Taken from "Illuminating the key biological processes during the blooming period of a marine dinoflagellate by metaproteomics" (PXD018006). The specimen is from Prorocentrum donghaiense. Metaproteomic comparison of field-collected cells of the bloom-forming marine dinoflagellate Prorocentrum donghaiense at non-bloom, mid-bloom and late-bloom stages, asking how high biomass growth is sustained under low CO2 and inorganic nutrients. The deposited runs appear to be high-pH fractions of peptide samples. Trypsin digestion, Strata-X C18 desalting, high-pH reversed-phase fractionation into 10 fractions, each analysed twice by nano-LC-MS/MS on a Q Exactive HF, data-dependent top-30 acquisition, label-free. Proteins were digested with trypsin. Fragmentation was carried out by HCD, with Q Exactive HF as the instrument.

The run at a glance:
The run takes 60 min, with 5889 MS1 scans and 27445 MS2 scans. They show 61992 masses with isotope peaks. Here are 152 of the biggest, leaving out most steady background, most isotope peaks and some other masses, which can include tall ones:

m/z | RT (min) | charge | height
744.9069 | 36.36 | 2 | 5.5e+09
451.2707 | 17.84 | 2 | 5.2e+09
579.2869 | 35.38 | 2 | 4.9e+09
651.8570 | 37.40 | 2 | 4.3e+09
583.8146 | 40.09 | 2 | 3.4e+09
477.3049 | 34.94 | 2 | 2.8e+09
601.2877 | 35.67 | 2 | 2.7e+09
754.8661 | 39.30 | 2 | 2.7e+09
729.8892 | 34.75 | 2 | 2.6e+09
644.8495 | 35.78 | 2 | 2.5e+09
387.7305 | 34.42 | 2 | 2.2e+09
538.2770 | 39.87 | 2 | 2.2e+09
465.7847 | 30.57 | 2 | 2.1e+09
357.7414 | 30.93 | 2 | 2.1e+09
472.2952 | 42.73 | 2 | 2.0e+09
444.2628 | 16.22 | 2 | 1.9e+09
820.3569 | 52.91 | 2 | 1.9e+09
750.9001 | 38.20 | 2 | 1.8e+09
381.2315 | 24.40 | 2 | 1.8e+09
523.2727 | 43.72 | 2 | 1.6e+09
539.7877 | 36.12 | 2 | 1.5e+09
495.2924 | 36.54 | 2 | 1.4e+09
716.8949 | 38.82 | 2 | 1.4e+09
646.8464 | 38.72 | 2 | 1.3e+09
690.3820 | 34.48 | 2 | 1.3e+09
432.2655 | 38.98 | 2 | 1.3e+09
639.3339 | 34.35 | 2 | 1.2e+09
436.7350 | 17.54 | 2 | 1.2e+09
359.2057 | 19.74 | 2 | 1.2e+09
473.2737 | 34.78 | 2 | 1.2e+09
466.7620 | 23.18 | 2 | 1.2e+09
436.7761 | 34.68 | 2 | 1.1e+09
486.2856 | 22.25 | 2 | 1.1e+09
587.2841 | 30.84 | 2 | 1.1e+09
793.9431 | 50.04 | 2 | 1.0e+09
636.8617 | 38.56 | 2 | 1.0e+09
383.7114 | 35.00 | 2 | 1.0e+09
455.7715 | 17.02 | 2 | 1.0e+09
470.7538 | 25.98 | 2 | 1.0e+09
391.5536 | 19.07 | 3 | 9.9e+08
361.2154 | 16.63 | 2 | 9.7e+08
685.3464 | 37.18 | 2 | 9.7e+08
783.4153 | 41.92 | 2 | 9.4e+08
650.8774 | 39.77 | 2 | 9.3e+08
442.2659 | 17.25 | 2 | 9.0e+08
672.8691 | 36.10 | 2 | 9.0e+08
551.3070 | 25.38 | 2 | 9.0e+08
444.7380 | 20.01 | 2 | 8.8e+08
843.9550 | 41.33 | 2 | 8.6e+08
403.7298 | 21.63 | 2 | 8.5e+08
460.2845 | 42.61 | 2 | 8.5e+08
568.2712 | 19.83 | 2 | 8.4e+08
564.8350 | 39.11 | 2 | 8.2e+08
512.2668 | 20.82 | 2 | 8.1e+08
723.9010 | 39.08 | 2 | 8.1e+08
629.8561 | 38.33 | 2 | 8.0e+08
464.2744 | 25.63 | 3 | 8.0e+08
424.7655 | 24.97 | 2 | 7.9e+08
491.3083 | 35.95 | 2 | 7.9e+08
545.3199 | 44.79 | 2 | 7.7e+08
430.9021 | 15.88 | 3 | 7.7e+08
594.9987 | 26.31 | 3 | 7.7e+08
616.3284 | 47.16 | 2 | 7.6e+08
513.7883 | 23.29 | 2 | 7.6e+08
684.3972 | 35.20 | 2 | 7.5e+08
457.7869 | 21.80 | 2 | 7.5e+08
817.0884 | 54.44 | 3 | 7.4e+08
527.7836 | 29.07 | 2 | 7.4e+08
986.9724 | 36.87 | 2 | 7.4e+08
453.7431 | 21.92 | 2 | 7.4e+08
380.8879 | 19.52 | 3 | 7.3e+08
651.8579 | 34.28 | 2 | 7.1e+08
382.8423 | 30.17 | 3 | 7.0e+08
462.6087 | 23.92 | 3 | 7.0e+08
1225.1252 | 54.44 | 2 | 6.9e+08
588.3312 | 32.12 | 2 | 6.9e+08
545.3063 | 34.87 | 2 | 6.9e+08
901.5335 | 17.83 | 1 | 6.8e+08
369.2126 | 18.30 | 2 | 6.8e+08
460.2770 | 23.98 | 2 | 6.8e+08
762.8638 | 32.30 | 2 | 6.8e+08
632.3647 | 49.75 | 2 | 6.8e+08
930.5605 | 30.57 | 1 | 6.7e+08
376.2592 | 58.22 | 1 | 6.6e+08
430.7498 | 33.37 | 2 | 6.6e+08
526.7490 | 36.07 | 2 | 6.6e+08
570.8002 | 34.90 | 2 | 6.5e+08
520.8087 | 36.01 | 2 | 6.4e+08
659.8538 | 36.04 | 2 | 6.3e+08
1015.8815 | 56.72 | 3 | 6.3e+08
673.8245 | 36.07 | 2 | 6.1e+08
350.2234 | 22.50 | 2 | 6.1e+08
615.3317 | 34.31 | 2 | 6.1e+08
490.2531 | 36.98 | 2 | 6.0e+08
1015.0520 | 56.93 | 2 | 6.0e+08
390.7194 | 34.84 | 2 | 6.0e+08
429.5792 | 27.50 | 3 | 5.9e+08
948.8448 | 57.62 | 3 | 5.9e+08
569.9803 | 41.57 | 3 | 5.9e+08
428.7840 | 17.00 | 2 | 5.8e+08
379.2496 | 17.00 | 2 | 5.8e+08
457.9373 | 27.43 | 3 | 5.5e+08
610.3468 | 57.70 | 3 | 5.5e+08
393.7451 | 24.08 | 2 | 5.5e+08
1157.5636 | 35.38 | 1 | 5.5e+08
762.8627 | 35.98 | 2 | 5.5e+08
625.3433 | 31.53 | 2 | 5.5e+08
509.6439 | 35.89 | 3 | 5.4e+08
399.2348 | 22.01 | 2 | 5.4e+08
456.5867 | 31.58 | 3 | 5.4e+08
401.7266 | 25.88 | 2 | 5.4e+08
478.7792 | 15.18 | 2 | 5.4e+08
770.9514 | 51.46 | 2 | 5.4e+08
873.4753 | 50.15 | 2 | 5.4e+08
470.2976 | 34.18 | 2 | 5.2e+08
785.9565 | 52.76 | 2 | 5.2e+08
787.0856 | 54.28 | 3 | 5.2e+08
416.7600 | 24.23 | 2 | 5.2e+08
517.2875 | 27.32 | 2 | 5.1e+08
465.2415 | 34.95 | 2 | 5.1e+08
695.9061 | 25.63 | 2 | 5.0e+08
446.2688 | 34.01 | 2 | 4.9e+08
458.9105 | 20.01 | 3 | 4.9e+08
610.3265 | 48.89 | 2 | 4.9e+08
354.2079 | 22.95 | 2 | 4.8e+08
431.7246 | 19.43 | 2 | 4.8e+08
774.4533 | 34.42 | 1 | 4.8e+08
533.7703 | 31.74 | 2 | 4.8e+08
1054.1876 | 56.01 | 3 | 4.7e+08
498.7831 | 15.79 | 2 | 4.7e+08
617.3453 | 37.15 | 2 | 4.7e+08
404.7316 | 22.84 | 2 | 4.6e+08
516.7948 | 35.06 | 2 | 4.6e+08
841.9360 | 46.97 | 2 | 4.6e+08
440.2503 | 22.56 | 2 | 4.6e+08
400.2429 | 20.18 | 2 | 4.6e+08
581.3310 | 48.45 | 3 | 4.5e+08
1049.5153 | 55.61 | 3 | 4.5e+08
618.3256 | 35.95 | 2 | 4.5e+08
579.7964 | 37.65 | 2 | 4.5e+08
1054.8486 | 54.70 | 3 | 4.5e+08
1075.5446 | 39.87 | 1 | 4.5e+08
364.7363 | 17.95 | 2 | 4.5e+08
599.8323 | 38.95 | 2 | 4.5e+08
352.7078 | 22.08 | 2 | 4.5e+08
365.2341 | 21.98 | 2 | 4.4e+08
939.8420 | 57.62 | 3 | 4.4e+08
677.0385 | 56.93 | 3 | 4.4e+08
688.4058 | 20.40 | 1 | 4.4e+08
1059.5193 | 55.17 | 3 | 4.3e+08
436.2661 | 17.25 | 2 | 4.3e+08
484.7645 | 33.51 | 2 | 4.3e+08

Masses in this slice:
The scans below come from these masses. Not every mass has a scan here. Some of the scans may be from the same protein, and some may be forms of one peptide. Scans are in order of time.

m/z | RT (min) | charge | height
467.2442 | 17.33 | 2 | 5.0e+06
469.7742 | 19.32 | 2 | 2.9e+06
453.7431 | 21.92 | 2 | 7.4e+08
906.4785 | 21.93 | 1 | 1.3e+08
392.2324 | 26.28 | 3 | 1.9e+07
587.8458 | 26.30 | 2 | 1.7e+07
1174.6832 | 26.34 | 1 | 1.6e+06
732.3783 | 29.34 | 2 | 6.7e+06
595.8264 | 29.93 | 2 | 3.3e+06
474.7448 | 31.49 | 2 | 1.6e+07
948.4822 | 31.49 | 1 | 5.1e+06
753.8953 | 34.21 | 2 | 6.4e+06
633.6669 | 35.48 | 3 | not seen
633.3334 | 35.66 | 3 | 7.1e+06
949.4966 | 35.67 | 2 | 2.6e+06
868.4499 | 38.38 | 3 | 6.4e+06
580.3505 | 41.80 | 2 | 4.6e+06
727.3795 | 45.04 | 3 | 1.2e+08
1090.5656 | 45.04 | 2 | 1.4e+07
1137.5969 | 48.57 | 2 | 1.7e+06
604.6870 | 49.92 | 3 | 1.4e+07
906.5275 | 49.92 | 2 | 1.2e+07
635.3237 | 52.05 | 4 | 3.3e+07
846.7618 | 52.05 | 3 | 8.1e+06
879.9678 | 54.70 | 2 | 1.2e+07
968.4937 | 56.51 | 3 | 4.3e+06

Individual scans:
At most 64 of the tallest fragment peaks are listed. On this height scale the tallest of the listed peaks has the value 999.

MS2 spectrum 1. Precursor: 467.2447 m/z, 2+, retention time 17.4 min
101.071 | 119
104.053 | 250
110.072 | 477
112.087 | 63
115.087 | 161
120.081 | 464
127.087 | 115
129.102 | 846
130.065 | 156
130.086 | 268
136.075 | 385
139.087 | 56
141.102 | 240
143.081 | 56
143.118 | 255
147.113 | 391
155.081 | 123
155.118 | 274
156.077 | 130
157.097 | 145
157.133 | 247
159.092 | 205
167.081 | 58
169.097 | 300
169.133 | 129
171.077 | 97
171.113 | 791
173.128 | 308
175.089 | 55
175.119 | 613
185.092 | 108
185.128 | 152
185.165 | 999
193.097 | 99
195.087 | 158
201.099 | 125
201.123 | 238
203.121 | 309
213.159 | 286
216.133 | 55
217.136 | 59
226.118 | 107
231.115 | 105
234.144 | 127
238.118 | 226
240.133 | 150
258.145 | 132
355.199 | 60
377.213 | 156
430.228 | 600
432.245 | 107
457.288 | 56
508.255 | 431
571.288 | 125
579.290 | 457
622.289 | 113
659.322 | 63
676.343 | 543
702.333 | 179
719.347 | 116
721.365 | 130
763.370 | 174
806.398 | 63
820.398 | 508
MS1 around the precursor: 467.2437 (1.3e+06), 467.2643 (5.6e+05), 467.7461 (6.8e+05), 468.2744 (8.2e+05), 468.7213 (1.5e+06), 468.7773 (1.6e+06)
Assignments:
- y1, 175.119
- y3, 377.213
- y4, 508.255
- y5, 579.290
- y6, 676.343
- y7, 763.370
- y8, 820.398
- b2, 171.113
- b3, 258.145
- b4, 355.199
- y6-NH3, 659.322
- b3-H2O, 240.133
- a2, 143.118
- imm. M, 104.053
- imm. R-NH3, 112.087
Proposed peptide: IGSPAMTTR
Certainty: 99%
Not ruled out: none
Protein: Serine hydroxymethyltransferase (PCOR1329_LOCUS19714, A0ABN9RD96, Prorocentrum cordatum)

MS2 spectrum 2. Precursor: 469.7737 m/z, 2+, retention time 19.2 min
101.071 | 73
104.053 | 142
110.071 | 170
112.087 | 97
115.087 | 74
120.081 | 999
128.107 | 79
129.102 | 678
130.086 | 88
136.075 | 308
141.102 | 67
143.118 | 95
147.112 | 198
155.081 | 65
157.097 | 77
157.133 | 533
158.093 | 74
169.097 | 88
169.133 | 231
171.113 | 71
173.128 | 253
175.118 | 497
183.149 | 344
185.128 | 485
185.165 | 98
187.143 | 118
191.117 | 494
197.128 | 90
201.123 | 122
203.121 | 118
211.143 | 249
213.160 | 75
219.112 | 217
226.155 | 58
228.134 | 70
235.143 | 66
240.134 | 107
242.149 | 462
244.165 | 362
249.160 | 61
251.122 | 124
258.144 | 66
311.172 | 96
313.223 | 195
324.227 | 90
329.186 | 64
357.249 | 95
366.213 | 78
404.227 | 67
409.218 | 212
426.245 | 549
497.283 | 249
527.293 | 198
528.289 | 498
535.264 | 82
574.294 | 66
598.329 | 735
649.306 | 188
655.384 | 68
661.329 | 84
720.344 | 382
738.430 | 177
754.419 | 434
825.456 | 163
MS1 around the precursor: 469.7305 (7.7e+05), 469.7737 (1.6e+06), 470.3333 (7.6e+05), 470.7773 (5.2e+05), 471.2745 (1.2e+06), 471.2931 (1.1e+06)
Assignments:
- y1, 175.118
- y4, 426.245
- y5, 497.283
- y6, 598.329
- y8, 754.419
- b2, 185.128
- b3, 242.149
- y1-NH3, 158.093
- y4-NH3, 409.218
- a2, 157.133
- int. GVT-H2O, 240.134
- int. GVT, 258.144
- imm. R-NH3, 112.087
Proposed peptide: AIGVTAPPGR
Certainty: 90%
Not ruled out: none
Protein: Uncharacterized protein (PCOR1329_LOCUS81619, A0ABN9Y185, Prorocentrum cordatum)

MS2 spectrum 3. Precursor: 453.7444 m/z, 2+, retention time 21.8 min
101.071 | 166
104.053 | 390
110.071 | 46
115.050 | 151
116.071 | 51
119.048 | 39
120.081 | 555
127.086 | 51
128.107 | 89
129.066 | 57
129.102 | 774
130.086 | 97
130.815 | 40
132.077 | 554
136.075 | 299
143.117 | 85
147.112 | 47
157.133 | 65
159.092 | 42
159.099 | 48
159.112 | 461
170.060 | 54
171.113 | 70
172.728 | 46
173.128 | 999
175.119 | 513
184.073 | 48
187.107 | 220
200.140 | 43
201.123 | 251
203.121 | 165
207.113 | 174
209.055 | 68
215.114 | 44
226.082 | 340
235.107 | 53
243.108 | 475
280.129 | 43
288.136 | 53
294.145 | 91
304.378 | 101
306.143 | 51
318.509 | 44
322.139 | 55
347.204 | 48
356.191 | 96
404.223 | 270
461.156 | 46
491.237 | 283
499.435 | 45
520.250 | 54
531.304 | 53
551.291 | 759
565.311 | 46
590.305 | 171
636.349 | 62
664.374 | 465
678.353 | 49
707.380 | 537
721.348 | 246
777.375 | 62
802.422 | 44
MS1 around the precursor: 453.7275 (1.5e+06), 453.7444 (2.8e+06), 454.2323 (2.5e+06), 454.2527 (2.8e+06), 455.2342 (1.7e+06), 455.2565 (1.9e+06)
Assignments:
- y1, 175.119
- y3, 347.204
- y4, 404.223
- y5, 551.291
- y6, 664.374
- b2, 243.108
- b3, 356.191
- b2-NH3, 226.082
- a2, 215.114
- int. FGT, 306.143
- imm. Q, 101.071
- imm. F, 120.081
Proposed peptide: NQIFGTAR
Certainty: 99%
Not ruled out: none
Protein: Small ribosomal subunit protein uS17 N-terminal domain-containing protein (PCOR1329_LOCUS5911, A0ABN9PTQ0, Prorocentrum cordatum)

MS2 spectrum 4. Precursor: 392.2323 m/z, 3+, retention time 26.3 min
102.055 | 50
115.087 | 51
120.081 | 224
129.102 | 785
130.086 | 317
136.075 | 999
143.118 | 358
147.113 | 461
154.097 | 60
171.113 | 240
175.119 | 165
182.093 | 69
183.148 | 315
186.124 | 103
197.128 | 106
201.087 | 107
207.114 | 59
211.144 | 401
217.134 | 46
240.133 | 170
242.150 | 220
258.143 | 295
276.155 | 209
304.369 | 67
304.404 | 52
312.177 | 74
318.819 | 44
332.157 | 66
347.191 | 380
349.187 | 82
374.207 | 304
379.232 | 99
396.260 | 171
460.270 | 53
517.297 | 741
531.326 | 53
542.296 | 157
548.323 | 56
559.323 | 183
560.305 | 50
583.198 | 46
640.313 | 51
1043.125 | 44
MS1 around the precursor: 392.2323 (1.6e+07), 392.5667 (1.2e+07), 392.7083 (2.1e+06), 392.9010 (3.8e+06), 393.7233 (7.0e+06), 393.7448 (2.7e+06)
Assignments:
- y1, 147.113
- y2, 276.155
- y3, 347.191
- y5, 517.297
- b2, 186.124
- b4, 396.260
- b5, 559.323
- y1-H2O, 129.102
- y1-NH3, 130.086
- y2-H2O, 258.143
- b4-NH3, 379.232
- b5-NH3, 542.296
- a5, 531.326
- int. GL-CO, 143.118
- int. GL, 171.113
- int. PL-CO, 183.148
- int. AE, 201.087
- int. PL, 211.144
- int. GLA, 242.150
- int. PLY, 374.207
- imm. E, 102.055
- imm. Y, 136.075
Proposed peptide: GKPLYVGLAEK
Certainty: 99%
Not ruled out: none
Protein: Polyadenylate-binding protein (PCOR1329_LOCUS56754, A0ABN9VCB6, Prorocentrum cordatum)

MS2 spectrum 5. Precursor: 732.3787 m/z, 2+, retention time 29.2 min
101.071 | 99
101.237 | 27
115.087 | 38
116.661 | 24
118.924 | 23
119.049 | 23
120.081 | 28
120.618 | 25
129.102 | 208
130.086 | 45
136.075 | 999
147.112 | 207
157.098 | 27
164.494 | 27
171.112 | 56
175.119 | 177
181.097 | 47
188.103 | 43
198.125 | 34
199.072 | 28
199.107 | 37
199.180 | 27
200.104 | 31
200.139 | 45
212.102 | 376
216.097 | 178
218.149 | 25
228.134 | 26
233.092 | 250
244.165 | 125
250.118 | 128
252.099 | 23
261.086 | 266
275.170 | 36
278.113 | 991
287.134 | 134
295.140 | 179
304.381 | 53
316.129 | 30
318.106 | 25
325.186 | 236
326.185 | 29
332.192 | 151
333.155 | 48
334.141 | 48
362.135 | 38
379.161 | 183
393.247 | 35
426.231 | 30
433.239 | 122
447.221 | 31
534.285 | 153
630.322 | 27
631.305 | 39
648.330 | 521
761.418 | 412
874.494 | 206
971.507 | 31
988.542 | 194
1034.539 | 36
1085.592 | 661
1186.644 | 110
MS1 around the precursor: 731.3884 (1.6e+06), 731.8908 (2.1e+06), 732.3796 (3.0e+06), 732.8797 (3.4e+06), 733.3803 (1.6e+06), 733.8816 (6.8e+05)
Assignments:
- y1, 147.112
- y2, 218.149
- y3, 275.170
- y4, 332.192
- y5, 433.239
- y6, 534.285
- y7, 648.330
- y8, 761.418
- y9, 874.494
- y10, 988.542
- y11, 1085.592
- y12, 1186.644
- b2, 278.113
- b3, 379.161
- y1-H2O, 129.102
- y1-NH3, 130.086
- y2-H2O, 200.139
- y7-H2O, 630.322
- y7-NH3, 631.305
- y10-NH3, 971.507
- b2-NH3, 261.086
- b3-NH3, 362.135
- a2, 250.118
- int. TP-CO, 171.112
- int. TP-H2O, 181.097
- int. NT-CO, 188.103
- int. TP, 199.107
- int. PN, 212.102
- int. NT, 216.097
- int. NL, 228.134
- int. TGGA, 287.134
- int. PNL, 325.186
- int. TPNL, 426.231
- imm. Y, 136.075
Proposed peptide: YNTPNLINTTGGAK
Certainty: 99%
Not ruled out: none
Protein: Dynein light intermediate chain (PCOR1329_LOCUS62816, A0ABN9W083, Prorocentrum cordatum)

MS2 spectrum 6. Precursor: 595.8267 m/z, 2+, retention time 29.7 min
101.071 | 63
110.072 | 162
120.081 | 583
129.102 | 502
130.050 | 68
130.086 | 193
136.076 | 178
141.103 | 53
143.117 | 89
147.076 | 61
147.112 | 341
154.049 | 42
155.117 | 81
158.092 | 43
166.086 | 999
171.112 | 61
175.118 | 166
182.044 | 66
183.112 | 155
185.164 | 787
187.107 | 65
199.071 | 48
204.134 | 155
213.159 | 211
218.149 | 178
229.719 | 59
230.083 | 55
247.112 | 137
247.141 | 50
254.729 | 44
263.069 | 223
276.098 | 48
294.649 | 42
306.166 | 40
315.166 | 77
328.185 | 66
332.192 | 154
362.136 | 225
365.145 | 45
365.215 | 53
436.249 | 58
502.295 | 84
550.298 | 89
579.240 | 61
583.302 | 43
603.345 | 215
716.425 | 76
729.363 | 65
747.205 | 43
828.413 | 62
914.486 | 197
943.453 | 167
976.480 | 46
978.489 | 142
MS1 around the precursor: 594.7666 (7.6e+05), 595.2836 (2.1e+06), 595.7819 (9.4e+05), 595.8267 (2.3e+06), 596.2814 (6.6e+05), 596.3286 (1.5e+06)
Assignments:
- y1, 147.112
- y2, 204.134
- y3, 332.192
- y5, 502.295
- y6, 603.345
- y7, 716.425
- y9, 978.489
- b2, 213.159
- b3, 328.185
- y1-H2O, 129.102
- y1-NH3, 130.086
- y2-NH3, 187.107
- y3-NH3, 315.166
- y9-CH4SO, 914.486
- a2, 185.164
- imm. Q, 101.071
Proposed peptide: VIDM[+15.9949]LTGLQGK
Certainty: 99%
Not ruled out: none
Protein: Uncharacterized protein (PCOR1329_LOCUS31352, A0ABN9SPE9, Prorocentrum cordatum)

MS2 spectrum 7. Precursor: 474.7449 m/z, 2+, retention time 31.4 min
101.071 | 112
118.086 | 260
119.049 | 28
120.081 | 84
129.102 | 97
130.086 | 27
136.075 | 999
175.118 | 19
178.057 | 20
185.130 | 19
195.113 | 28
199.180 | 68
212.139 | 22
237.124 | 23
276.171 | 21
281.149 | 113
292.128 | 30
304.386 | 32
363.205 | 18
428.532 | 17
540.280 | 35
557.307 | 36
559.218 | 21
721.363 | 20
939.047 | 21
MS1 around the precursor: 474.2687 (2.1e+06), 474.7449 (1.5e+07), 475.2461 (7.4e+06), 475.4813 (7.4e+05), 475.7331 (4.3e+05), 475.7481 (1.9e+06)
Assignments:
- y1, 118.086
- y2, 281.149
- b2, 276.171
- b4, 540.280
- int. YQ, 292.128
- imm. Q, 101.071
- imm. F, 120.081
- imm. Y, 136.075
Proposed peptide: KFTYQYV
Certainty: 95%
Not ruled out: none
Protein: Tudor domain-containing protein (PCOR1329_LOCUS142, A0ABN9PDL0, Prorocentrum cordatum)

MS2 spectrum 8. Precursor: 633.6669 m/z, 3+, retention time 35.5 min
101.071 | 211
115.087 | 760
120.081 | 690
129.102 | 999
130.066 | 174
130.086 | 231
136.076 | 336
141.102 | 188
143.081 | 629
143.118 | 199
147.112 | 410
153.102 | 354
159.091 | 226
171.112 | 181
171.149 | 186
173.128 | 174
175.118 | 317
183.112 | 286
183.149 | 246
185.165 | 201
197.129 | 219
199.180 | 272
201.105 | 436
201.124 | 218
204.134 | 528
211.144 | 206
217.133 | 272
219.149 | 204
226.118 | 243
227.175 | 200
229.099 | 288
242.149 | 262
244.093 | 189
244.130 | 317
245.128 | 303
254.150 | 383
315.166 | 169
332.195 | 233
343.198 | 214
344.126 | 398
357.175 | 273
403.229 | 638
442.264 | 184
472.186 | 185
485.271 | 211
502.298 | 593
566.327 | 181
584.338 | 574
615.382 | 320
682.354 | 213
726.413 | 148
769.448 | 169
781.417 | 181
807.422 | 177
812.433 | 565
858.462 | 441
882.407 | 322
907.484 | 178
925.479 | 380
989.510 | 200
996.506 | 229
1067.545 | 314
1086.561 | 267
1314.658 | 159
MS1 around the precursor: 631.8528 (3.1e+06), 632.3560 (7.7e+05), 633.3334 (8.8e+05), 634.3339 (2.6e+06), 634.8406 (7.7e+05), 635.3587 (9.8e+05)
Assignments:
- y1, 147.112
- y2, 204.134
- y3, 332.195
- y4, 403.229
- y5, 502.298
- y6, 615.382
- y8, 858.462
- y9, 989.510
- y10, 1086.561
- y12, 1314.658
- b2, 143.081
- b3, 242.149
- b4, 357.175
- b5, 485.271
- b6, 584.338
- b8, 812.433
- y1-H2O, 129.102
- y1-NH3, 130.086
- y3-NH3, 315.166
- y7-NH3, 726.413
- b6-H2O, 566.327
- a2, 115.087
- int. VDK, 343.198
- int. PMD, 344.126
- int. VDKV, 442.264
- int. PMDQ, 472.186
- imm. Q, 101.071
Proposed peptide: AAVDKVPMPMDQLVAQGK selected as M+1
Certainty: 99%
Not ruled out: none
Protein: Peptidase A1 domain-containing protein (PCOR1329_LOCUS58432, A0ABN9VJ60, Prorocentrum cordatum)

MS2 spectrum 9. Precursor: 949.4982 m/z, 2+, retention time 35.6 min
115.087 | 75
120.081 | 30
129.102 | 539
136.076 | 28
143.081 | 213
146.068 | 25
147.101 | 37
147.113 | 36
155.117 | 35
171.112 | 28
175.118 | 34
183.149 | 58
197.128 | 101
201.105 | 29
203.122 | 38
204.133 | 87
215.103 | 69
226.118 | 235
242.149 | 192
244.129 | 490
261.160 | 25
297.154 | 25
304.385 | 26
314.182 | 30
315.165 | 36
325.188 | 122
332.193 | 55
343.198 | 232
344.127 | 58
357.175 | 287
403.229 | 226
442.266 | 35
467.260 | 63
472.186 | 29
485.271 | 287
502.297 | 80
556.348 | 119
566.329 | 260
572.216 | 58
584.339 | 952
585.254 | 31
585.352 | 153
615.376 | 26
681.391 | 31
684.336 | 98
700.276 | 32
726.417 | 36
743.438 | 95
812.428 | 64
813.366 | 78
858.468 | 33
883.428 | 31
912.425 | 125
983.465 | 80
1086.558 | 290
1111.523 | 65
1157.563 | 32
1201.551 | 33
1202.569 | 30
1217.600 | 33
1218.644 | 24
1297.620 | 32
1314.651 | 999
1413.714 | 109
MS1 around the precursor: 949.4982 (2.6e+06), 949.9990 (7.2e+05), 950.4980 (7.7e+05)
Assignments:
- y1, 147.113
- y2, 204.133
- y3, 332.193
- y4, 403.229
- y5, 502.297
- y6, 615.376
- y7, 743.438
- y8, 858.468
- y10, 1086.558
- y11, 1217.600
- y12, 1314.651
- y13, 1413.714
- b2, 143.081
- b3, 242.149
- b4, 357.175
- b5, 485.271
- b6, 584.339
- b7, 681.391
- b8, 812.428
- y1-H2O, 129.102
- y3-H2O, 314.182
- y3-NH3, 315.165
- y7-NH3, 726.417
- y12-NH3, 1297.620
- b5-H2O, 467.260
- b6-H2O, 566.329
- a2, 115.087
- a6, 556.348
- int. AV, 171.112
- int. VP, 197.128
- int. VD, 215.103
- int. DK, 244.129
- int. VDK, 343.198
- int. PMD, 344.127
- int. VDKV, 442.266
- int. PMDQ, 472.186
- int. PMPMD, 572.216
- int. PMDQLV, 684.336
- int. PMPMDQ, 700.276
Proposed peptide: AAVDKVPMPMDQLVAQGK
Certainty: 99%
Not ruled out: none
Protein: Peptidase A1 domain-containing protein (PCOR1329_LOCUS58432, A0ABN9VJ60, Prorocentrum cordatum)

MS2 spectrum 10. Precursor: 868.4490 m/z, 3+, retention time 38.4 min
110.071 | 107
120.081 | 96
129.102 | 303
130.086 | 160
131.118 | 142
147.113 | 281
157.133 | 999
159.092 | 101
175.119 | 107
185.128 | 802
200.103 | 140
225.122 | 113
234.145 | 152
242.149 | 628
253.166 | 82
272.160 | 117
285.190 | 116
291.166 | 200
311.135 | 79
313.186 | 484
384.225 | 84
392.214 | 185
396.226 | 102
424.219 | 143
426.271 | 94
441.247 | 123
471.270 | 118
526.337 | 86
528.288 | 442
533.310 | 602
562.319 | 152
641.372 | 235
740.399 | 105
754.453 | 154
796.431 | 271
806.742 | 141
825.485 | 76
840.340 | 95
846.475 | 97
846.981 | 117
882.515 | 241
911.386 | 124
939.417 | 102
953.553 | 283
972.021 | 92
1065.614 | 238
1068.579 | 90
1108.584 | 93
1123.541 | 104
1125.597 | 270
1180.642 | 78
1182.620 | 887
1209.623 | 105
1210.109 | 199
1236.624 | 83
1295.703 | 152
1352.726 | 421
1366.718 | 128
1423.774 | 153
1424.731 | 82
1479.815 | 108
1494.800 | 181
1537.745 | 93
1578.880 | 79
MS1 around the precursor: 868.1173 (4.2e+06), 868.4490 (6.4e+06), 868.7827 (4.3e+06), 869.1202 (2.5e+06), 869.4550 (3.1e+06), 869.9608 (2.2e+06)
Assignments:
- y1, 147.113
- y2, 234.145
- y3, 291.166
- y4, 392.214
- y6, 562.319
- y8, 796.431
- y10, 1065.614
- y10++, 533.310
- y11, 1180.642
- y12, 1366.718
- y13, 1479.815
- y13++, 740.399
- y14, 1578.880
- y15++, 846.475
- y17++, 972.021
- y20++, 1108.584
- y22++, 1209.623
- y22+++, 806.742
- b2, 185.128
- b3, 272.160
- b9, 911.386
- b11, 1123.541
- b12, 1236.624
- b14, 1537.745
- y1-H2O, 129.102
- y1-NH3, 130.086
- a2, 157.133
- imm. H, 110.071
- imm. W, 159.092
- y15++ 13C, 846.981
Proposed peptide: LASDGTDNHLVLWDLRPHGLTGSK selected as M+1
Certainty: 99%
Not ruled out: none
Protein: Serine hydroxymethyltransferase (PCOR1329_LOCUS19714, A0ABN9RD96, Prorocentrum cordatum)

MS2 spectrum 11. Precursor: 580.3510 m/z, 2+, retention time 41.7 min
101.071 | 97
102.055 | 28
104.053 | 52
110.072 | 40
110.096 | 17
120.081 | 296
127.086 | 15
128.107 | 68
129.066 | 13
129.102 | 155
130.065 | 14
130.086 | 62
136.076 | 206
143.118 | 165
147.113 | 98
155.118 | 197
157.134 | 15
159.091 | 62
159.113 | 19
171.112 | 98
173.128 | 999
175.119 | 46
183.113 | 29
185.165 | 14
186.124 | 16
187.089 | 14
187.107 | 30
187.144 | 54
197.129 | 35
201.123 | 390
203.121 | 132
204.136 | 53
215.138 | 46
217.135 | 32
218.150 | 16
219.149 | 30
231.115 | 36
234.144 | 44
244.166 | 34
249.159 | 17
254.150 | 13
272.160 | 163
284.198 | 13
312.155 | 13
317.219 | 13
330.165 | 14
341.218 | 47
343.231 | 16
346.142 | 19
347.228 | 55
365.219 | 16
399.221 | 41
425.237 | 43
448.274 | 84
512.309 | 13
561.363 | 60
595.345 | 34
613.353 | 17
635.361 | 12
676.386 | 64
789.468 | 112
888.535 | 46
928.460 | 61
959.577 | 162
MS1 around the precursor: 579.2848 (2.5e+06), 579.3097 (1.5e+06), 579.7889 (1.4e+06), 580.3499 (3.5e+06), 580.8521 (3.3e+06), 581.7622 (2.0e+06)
Assignments:
- y1, 147.113
- y2, 234.144
- y3, 347.228
- y4, 448.274
- y5, 561.363
- y6, 676.386
- y7, 789.468
- y8, 888.535
- y9, 959.577
- b2, 201.123
- b3, 272.160
- y1-H2O, 129.102
- y1-NH3, 130.086
- b2-H2O, 183.113
- b3-H2O, 254.150
- a2, 173.128
- a3, 244.166
- int. VA-CO, 143.118
- int. VA, 171.112
- int. IT-CO, 187.144
- int. IT-H2O, 197.129
- int. IT, 215.138
- int. AVL, 284.198
- int. DIT-H2O, 312.155
- int. DIT, 330.165
- int. AVLD, 399.221
Proposed peptide: TVAVLDITLSK
Certainty: 99%
Not ruled out: none
Protein: DNA/RNA-binding protein Alba-like domain-containing protein (PCOR1329_LOCUS60838, A0ABN9VVC2, Prorocentrum cordatum)

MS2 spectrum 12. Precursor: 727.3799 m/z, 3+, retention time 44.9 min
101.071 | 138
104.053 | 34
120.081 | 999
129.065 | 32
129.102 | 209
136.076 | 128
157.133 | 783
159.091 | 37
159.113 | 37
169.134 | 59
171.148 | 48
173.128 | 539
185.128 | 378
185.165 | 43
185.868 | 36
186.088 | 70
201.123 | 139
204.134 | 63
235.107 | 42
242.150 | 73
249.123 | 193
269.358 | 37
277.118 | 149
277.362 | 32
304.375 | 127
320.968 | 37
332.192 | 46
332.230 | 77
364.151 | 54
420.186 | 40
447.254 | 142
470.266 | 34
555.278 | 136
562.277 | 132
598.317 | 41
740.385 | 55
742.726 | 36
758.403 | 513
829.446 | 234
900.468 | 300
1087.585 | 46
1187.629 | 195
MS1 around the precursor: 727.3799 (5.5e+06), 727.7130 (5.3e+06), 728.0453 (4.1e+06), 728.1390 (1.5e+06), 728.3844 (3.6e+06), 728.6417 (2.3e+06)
Assignments:
- y2, 204.134
- y3, 332.230
- y4, 447.254
- y5, 562.277
- y7, 758.403
- y8, 829.446
- y9, 900.468
- y12, 1187.629
- b2, 185.128
- b3, 332.192
- y1-H2O, 129.102
- y7-H2O, 740.385
- a2, 157.133
- int. GQ, 186.088
- int. SF, 235.107
- int. QI, 242.150
- int. FE-CO, 249.123
- int. FE, 277.118
- int. FES, 364.151
- int. SFGQ, 420.186
- int. PVDDK, 555.278
- imm. Q, 101.071
- imm. F, 120.081
Proposed peptide: ALFESFGQITSVAAPVDDKGK
Certainty: 99%
Not ruled out: none
Protein: Polyadenylate-binding protein (PCOR1329_LOCUS56754, A0ABN9VCB6, Prorocentrum cordatum)

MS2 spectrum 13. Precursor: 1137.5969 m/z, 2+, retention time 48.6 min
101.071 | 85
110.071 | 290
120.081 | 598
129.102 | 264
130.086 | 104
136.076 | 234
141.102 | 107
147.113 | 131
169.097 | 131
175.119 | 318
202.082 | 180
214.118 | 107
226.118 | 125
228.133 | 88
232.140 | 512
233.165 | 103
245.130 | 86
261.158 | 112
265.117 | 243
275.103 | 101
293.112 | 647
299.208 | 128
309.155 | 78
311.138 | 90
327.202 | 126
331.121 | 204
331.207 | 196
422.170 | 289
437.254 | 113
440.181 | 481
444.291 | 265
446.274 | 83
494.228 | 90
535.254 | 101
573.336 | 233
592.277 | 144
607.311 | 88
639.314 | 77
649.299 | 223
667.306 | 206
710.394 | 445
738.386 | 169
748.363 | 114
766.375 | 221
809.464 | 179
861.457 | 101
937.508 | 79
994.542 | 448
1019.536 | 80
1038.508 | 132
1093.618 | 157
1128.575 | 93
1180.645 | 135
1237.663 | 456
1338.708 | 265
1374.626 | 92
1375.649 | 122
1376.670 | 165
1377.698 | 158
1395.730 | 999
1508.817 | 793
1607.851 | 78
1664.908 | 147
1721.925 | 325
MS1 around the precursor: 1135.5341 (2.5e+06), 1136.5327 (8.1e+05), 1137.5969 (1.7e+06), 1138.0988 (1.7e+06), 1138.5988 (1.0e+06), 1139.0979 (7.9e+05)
Assignments:
- y1, 175.119
- y2, 232.140
- y3, 331.207
- y4, 444.291
- y5, 573.336
- y6, 710.394
- y7, 809.464
- y9, 994.542
- y10, 1093.618
- y11, 1180.645
- y12, 1237.663
- y13, 1338.708
- y14, 1395.730
- y15, 1508.817
- y17, 1664.908
- y18, 1721.925
- b2, 293.112
- b3, 440.181
- b6, 667.306
- b7, 766.375
- b2-H2O, 275.103
- b3-H2O, 422.170
- b4-H2O, 535.254
- b5-H2O, 592.277
- b6-H2O, 649.299
- b7-H2O, 748.363
- a2, 265.117
- a6, 639.314
- a7, 738.386
- int. GGV, 214.118
- int. QV, 228.133
- int. FL-CO, 233.165
- int. FL, 261.158
- int. YF, 311.138
- int. LGGV, 327.202
- imm. Q, 101.071
- imm. H, 110.071
- imm. F, 120.081
- imm. Y, 136.076
Proposed peptide: EYFLGGVLGTGSVGQVHELVGR
Certainty: 99%
Not ruled out: none
Protein: ABC1 atypical kinase-like domain-containing protein (PCOR1329_LOCUS60689, A0ABN9VTK4, Prorocentrum cordatum)

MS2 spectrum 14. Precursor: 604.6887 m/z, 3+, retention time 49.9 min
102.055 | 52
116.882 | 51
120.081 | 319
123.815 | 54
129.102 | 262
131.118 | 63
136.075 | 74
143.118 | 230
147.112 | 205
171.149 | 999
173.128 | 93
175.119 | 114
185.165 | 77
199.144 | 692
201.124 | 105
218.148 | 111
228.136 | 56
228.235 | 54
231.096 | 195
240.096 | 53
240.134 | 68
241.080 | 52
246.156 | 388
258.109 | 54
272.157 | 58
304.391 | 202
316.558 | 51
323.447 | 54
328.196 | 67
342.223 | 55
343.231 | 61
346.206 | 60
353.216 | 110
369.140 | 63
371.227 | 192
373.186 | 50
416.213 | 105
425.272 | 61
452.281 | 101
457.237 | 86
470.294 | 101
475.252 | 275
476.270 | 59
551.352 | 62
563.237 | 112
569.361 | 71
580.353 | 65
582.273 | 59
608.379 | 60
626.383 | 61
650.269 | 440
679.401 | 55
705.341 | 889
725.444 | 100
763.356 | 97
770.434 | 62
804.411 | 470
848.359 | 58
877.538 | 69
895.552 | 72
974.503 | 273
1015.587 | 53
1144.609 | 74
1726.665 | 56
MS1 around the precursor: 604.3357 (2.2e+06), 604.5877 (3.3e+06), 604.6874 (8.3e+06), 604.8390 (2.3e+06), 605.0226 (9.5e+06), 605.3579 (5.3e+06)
Assignments:
- y1, 147.112
- y2, 218.148
- y3, 346.206
- y4, 475.252
- y6, 705.341
- y7, 804.411
- y9, 974.503
- y11, 1144.609
- b2, 199.144
- b6, 569.361
- b8, 725.444
- b10, 895.552
- y1-H2O, 129.102
- y2-NH3, 201.124
- y3-H2O, 328.196
- y4-H2O, 457.237
- b6-H2O, 551.352
- b10-H2O, 877.538
- a2, 171.149
- int. TE, 231.096
- int. GTL, 272.157
- int. VGTL, 371.227
- imm. E, 102.055
Proposed peptide: VVVGTLVGLGLVTEEQAK
Certainty: 99%
Not ruled out: none
Protein: Serine hydroxymethyltransferase (PCOR1329_LOCUS19714, A0ABN9RD96, Prorocentrum cordatum)

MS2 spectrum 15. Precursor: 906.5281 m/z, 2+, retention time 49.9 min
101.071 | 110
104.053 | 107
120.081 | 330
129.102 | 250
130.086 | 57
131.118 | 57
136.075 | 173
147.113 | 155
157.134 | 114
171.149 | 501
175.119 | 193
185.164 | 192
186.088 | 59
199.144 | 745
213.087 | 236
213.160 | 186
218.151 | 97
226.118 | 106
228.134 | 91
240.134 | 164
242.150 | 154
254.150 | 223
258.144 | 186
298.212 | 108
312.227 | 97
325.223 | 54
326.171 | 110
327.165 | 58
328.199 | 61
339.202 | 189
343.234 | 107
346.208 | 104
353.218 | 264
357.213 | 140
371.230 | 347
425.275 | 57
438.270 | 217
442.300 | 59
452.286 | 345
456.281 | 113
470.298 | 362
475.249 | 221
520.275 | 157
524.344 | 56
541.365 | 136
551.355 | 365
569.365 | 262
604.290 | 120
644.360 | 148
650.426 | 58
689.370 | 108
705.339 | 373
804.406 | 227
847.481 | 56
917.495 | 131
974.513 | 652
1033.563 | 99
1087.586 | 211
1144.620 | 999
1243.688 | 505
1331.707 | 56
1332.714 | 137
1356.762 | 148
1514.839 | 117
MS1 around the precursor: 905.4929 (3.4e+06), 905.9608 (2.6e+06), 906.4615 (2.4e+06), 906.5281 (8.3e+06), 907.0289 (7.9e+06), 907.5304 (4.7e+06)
The same neutral mass as scan 14, at another charge and at about the same time. The peaks in common include scan 14's y1, y2, y3, y4, y6, y7, y9 and y11.
Assignments:
- y1, 147.113
- y2, 218.151
- y3, 346.208
- y4, 475.249
- y5, 604.290
- y6, 705.339
- y7, 804.406
- y8, 917.495
- y9, 974.513
- y11, 1144.620
- y12, 1243.688
- y13, 1356.762
- y15, 1514.839
- b2, 199.144
- b3, 298.212
- b5, 456.281
- b6, 569.365
- y1-H2O, 129.102
- y1-NH3, 130.086
- y3-H2O, 328.199
- b5-H2O, 438.270
- b6-H2O, 551.355
- b7-H2O, 650.426
- a2, 171.149
- int. LV-CO, 185.164
- int. LV, 213.160
- int. GLG, 228.134
- int. VGT-H2O, 240.134
- int. VGT, 258.144
- int. VVGT, 357.213
- int. VGTL, 371.230
- imm. Q, 101.071
Proposed peptide: VVVGTLVGLGLVTEEQAK
Certainty: 99%
Not ruled out: none
Protein: Serine hydroxymethyltransferase (PCOR1329_LOCUS19714, A0ABN9RD96, Prorocentrum cordatum)

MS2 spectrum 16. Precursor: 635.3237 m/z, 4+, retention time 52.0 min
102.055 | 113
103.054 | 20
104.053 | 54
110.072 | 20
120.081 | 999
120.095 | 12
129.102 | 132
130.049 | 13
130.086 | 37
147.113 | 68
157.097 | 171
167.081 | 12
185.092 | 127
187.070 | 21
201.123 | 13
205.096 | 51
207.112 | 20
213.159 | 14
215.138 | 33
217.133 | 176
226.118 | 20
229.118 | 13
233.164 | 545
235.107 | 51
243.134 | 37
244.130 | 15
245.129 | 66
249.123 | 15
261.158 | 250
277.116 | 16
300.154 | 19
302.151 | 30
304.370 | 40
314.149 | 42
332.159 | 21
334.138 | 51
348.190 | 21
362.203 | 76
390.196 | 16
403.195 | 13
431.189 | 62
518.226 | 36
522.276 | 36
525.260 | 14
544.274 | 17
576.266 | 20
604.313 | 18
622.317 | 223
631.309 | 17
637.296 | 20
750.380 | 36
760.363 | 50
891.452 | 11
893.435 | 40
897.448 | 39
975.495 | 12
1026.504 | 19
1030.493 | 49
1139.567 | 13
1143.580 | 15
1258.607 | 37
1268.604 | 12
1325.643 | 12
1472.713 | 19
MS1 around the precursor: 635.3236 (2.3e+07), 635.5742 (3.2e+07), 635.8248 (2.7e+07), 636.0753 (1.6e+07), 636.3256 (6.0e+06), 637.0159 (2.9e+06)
Assignments:
- y1, 147.113
- y3, 362.203
- y4, 525.260
- y5, 622.317
- y7, 893.435
- y8, 1030.493
- y9, 1143.580
- y10, 1258.607
- b2, 261.158
- b3, 348.190
- b8, 891.452
- b19++, 1139.567
- y1-H2O, 129.102
- y1-NH3, 130.086
- y2-NH3, 244.130
- y5-H2O, 604.313
- b6-H2O, 631.309
- b7-H2O, 760.363
- a2, 233.164
- int. SP-CO, 157.097
- int. SP-H2O, 167.081
- int. SP, 185.092
- int. GE, 187.070
- int. ID-CO, 201.123
- int. FG, 205.096
- int. FS-CO, 207.112
- int. EI-CO, 215.138
- int. PF-CO, 217.133
- int. ID, 229.118
- int. FS, 235.107
- int. EI, 243.134
- int. PF, 245.129
- int. EF-CO, 249.123
- int. EF, 277.116
- int. GEI, 300.154
- int. FSP-H2O, 314.149
- int. FSP, 332.159
- int. FGE, 334.138
- int. IEF, 390.196
- int. PFGE, 431.189
- int. DLHR, 522.276
- int. PFGEI, 544.274
- imm. E, 102.055
- imm. H, 110.072
- imm. F, 120.081
Proposed peptide: LFSPFGEIEFIDLHRDPYTNK
Certainty: 99%
Not ruled out: none
Protein: RRM domain-containing protein (PCOR1329_LOCUS27987, A0ABN9SAB8, Prorocentrum cordatum)

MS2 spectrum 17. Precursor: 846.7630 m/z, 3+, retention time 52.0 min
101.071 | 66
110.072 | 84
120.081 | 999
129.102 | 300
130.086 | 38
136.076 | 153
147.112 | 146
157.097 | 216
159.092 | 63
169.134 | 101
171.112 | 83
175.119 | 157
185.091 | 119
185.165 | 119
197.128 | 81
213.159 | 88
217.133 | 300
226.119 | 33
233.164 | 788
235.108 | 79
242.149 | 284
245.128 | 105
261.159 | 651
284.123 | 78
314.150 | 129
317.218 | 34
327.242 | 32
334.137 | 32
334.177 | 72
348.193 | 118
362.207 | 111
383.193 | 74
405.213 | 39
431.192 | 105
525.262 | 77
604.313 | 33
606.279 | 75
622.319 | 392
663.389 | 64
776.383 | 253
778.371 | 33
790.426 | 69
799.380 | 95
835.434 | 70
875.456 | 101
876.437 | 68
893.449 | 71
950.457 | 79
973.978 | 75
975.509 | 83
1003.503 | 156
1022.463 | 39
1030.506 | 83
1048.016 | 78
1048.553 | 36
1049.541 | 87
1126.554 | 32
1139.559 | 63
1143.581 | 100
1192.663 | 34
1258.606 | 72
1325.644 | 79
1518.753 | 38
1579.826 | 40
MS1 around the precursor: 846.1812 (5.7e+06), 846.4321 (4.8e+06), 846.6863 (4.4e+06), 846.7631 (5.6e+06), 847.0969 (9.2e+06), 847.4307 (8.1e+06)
The same neutral mass as scan 16, in a different charge state and at about the same time. Shared peaks include scan 16's y1, y3, y4, y5, y7, y8, y9 and y10.
Assignments:
- y1, 147.112
- y3, 362.207
- y4, 525.262
- y5, 622.319
- y7, 893.449
- y8, 1030.506
- y9, 1143.581
- y10, 1258.606
- y12, 1518.753
- y16++, 973.978
- b2, 261.159
- b3, 348.193
- b7, 778.371
- b19++, 1139.559
- y1-H2O, 129.102
- y1-NH3, 130.086
- y5-H2O, 604.313
- y7-NH3, 876.437
- y9-NH3, 1126.554
- b16-NH3++, 950.457
- a2, 233.164
- int. SP-CO, 157.097
- int. SP, 185.091
- int. PF-CO, 217.133
- int. FS, 235.108
- int. PF, 245.128
- int. FGE, 334.137
- int. PFGE, 431.192
- imm. H, 110.072
- imm. F, 120.081
- imm. Y, 136.076
Proposed peptide: LFSPFGEIEFIDLHRDPYTNK
Certainty: 99%
Not ruled out: none
Protein: RRM domain-containing protein (PCOR1329_LOCUS27987, A0ABN9SAB8, Prorocentrum cordatum)

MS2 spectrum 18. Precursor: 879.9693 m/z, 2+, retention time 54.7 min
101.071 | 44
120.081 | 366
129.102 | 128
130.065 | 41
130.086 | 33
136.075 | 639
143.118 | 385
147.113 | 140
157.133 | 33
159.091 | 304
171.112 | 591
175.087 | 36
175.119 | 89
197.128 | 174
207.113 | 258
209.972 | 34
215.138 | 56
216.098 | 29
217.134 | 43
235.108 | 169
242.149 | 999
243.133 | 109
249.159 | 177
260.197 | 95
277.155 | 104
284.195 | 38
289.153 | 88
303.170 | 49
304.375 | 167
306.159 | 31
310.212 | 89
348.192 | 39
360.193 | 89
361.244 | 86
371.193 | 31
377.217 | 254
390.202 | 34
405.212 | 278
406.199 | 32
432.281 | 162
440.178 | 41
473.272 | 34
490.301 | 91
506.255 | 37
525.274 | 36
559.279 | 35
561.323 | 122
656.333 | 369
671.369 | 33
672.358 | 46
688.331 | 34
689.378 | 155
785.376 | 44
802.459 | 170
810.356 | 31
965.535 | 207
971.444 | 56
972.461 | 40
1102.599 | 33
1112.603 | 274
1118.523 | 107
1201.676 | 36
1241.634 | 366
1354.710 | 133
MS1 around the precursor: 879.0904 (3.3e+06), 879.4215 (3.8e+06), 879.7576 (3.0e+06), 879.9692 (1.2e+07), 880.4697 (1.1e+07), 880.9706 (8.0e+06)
Assignments:
- y1, 147.113
- y2, 260.197
- y3, 361.244
- y4, 432.281
- y5, 561.323
- y6, 689.378
- y7, 802.459
- y8, 965.535
- y9, 1112.603
- y10, 1241.634
- y11, 1354.710
- b2, 171.112
- b3, 242.149
- b4, 405.212
- y1-H2O, 129.102
- y1-NH3, 130.086
- y6-H2O, 671.369
- y6-NH3, 672.358
- a2, 143.118
- a4, 377.217
- int. TL-H2O, 197.128
- int. AY-CO, 207.113
- int. TL, 215.138
- int. AY, 235.108
- int. IE, 243.133
- int. YI-CO, 249.159
- int. YI, 277.155
- int. LAY, 348.192
- int. LQE, 371.193
- int. IEF, 390.202
- int. YIE, 406.199
- int. EFY, 440.178
- imm. Q, 101.071
- imm. F, 120.081
- imm. Y, 136.075
Proposed peptide: GLAYIEFYLQEATLK
Certainty: 99%
Not ruled out: none
Protein: RRM domain-containing protein (PCOR1329_LOCUS27987, A0ABN9SAB8, Prorocentrum cordatum)

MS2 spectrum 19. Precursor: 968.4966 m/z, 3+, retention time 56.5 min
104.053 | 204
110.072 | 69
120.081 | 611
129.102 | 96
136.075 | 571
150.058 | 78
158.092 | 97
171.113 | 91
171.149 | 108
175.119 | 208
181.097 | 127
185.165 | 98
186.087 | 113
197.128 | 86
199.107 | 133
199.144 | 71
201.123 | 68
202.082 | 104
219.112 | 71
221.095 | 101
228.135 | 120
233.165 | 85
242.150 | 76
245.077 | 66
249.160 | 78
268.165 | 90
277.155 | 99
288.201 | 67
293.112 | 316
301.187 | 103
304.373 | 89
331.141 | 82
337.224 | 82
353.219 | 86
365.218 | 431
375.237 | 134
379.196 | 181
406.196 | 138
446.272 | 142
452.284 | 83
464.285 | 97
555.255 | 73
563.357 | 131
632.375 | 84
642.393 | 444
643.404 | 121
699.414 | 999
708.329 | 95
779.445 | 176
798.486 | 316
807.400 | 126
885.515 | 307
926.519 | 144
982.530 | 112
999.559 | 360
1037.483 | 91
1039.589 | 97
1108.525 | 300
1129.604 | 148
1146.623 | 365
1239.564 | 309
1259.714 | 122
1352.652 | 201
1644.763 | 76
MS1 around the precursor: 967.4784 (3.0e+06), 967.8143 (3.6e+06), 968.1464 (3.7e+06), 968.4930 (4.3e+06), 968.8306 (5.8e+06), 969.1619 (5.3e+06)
Assignments:
- y1, 175.119
- y2, 288.201
- y3, 375.237
- y4, 446.272
- y6, 642.393
- y7, 699.414
- y8, 798.486
- y9, 885.515
- y10, 999.559
- y11, 1146.623
- y12, 1259.714
- b7, 708.329
- b8, 807.400
- b10, 1037.483
- b11, 1108.525
- b12, 1239.564
- b13, 1352.652
- b15, 1644.763
- y1-NH3, 158.092
- y10-NH3, 982.530
- y11-NH3, 1129.604
- a2, 129.102
- int. VA, 171.113
- int. PV, 197.128
- int. VT, 201.123
- int. NS, 202.082
- int. LY-CO, 249.160
- int. PVA, 268.165
- int. LY, 277.155
- int. YE, 293.112
- int. VGPV, 353.219
- int. LYE, 406.196
- imm. M, 104.053
- imm. H, 110.072
- imm. F, 120.081
- imm. Y, 136.075
Proposed peptide: VGDLHADVTEAMLYEIFNSVGPVASIR
Certainty: 99%
Not ruled out: none
Protein: Polyadenylate-binding protein (PCOR1329_LOCUS56754, A0ABN9VCB6, Prorocentrum cordatum)

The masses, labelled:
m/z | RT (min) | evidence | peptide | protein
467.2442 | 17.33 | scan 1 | IGSPAMTTR | Serine hydroxymethyltransferase (A0ABN9RD96)
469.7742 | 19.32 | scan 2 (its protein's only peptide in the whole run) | AIGVTAPPGR | Uncharacterized protein (A0ABN9Y185) (rests on one peptide)
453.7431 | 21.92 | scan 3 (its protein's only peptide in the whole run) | NQIFGTAR | Small ribosomal subunit protein uS17 N-terminal domain-containing protein (A0ABN9PTQ0) (rests on one peptide)
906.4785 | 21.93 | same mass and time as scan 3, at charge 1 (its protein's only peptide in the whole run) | NQIFGTAR | Small ribosomal subunit protein uS17 N-terminal domain-containing protein (A0ABN9PTQ0) (rests on one peptide)
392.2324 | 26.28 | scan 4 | GKPLYVGLAEK | Polyadenylate-binding protein (A0ABN9VCB6)
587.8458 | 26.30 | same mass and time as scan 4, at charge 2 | GKPLYVGLAEK | Polyadenylate-binding protein (A0ABN9VCB6)
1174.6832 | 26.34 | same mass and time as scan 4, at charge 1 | GKPLYVGLAEK | Polyadenylate-binding protein (A0ABN9VCB6)
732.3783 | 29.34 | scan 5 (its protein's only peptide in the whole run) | YNTPNLINTTGGAK | Dynein light intermediate chain (A0ABN9W083) (rests on one peptide)
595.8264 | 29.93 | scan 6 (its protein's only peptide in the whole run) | VIDM[+15.9949]LTGLQGK | Uncharacterized protein (A0ABN9SPE9) (rests on one peptide)
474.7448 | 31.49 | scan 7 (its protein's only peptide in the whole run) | KFTYQYV | Tudor domain-containing protein (A0ABN9PDL0) (rests on one peptide)
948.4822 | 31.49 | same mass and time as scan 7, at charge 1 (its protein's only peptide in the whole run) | KFTYQYV | Tudor domain-containing protein (A0ABN9PDL0) (rests on one peptide)
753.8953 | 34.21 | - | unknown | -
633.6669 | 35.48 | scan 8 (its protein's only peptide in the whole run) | AAVDKVPMPMDQLVAQGK selected as M+1 | Peptidase A1 domain-containing protein (A0ABN9VJ60) (rests on one peptide)
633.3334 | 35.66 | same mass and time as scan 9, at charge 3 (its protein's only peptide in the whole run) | AAVDKVPMPMDQLVAQGK | Peptidase A1 domain-containing protein (A0ABN9VJ60) (rests on one peptide)
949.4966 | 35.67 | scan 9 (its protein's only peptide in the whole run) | AAVDKVPMPMDQLVAQGK | Peptidase A1 domain-containing protein (A0ABN9VJ60) (rests on one peptide)
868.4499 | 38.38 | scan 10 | LASDGTDNHLVLWDLRPHGLTGSK selected as M+1 | Serine hydroxymethyltransferase (A0ABN9RD96)
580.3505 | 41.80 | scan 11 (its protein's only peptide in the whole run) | TVAVLDITLSK | DNA/RNA-binding protein Alba-like domain-containing protein (A0ABN9VVC2) (rests on one peptide)
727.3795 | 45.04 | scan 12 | ALFESFGQITSVAAPVDDKGK | Polyadenylate-binding protein (A0ABN9VCB6)
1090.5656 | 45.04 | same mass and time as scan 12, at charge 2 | ALFESFGQITSVAAPVDDKGK | Polyadenylate-binding protein (A0ABN9VCB6)
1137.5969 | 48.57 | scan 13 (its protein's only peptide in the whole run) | EYFLGGVLGTGSVGQVHELVGR | ABC1 atypical kinase-like domain-containing protein (A0ABN9VTK4) (rests on one peptide)
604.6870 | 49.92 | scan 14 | VVVGTLVGLGLVTEEQAK | Serine hydroxymethyltransferase (A0ABN9RD96)
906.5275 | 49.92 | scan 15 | VVVGTLVGLGLVTEEQAK | Serine hydroxymethyltransferase (A0ABN9RD96)
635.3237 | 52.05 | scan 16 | LFSPFGEIEFIDLHRDPYTNK | RRM domain-containing protein (A0ABN9SAB8)
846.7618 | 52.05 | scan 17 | LFSPFGEIEFIDLHRDPYTNK | RRM domain-containing protein (A0ABN9SAB8)
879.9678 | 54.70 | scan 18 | GLAYIEFYLQEATLK | RRM domain-containing protein (A0ABN9SAB8)
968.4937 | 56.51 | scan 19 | VGDLHADVTEAMLYEIFNSVGPVASIR | Polyadenylate-binding protein (A0ABN9VCB6)

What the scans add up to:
- Scans 1, 10, 14 and 15: 3 peptides of Serine hydroxymethyltransferase (PCOR1329_LOCUS19714, A0ABN9RD96, Prorocentrum cordatum). These scans cover residues 94-111, 457-480 and 511-519 of its 583 residues.
- Scans 4, 12 and 19: 3 peptides of Polyadenylate-binding protein (PCOR1329_LOCUS56754, A0ABN9VCB6, Prorocentrum cordatum). These scans cover residues 15-41, 326-346 and 375-385 of its 637 residues.
- Scans 16, 17 and 18: 2 peptides of RRM domain-containing protein (PCOR1329_LOCUS27987, A0ABN9SAB8, Prorocentrum cordatum). These scans cover residues 46-60 and 126-146 of its 179 residues.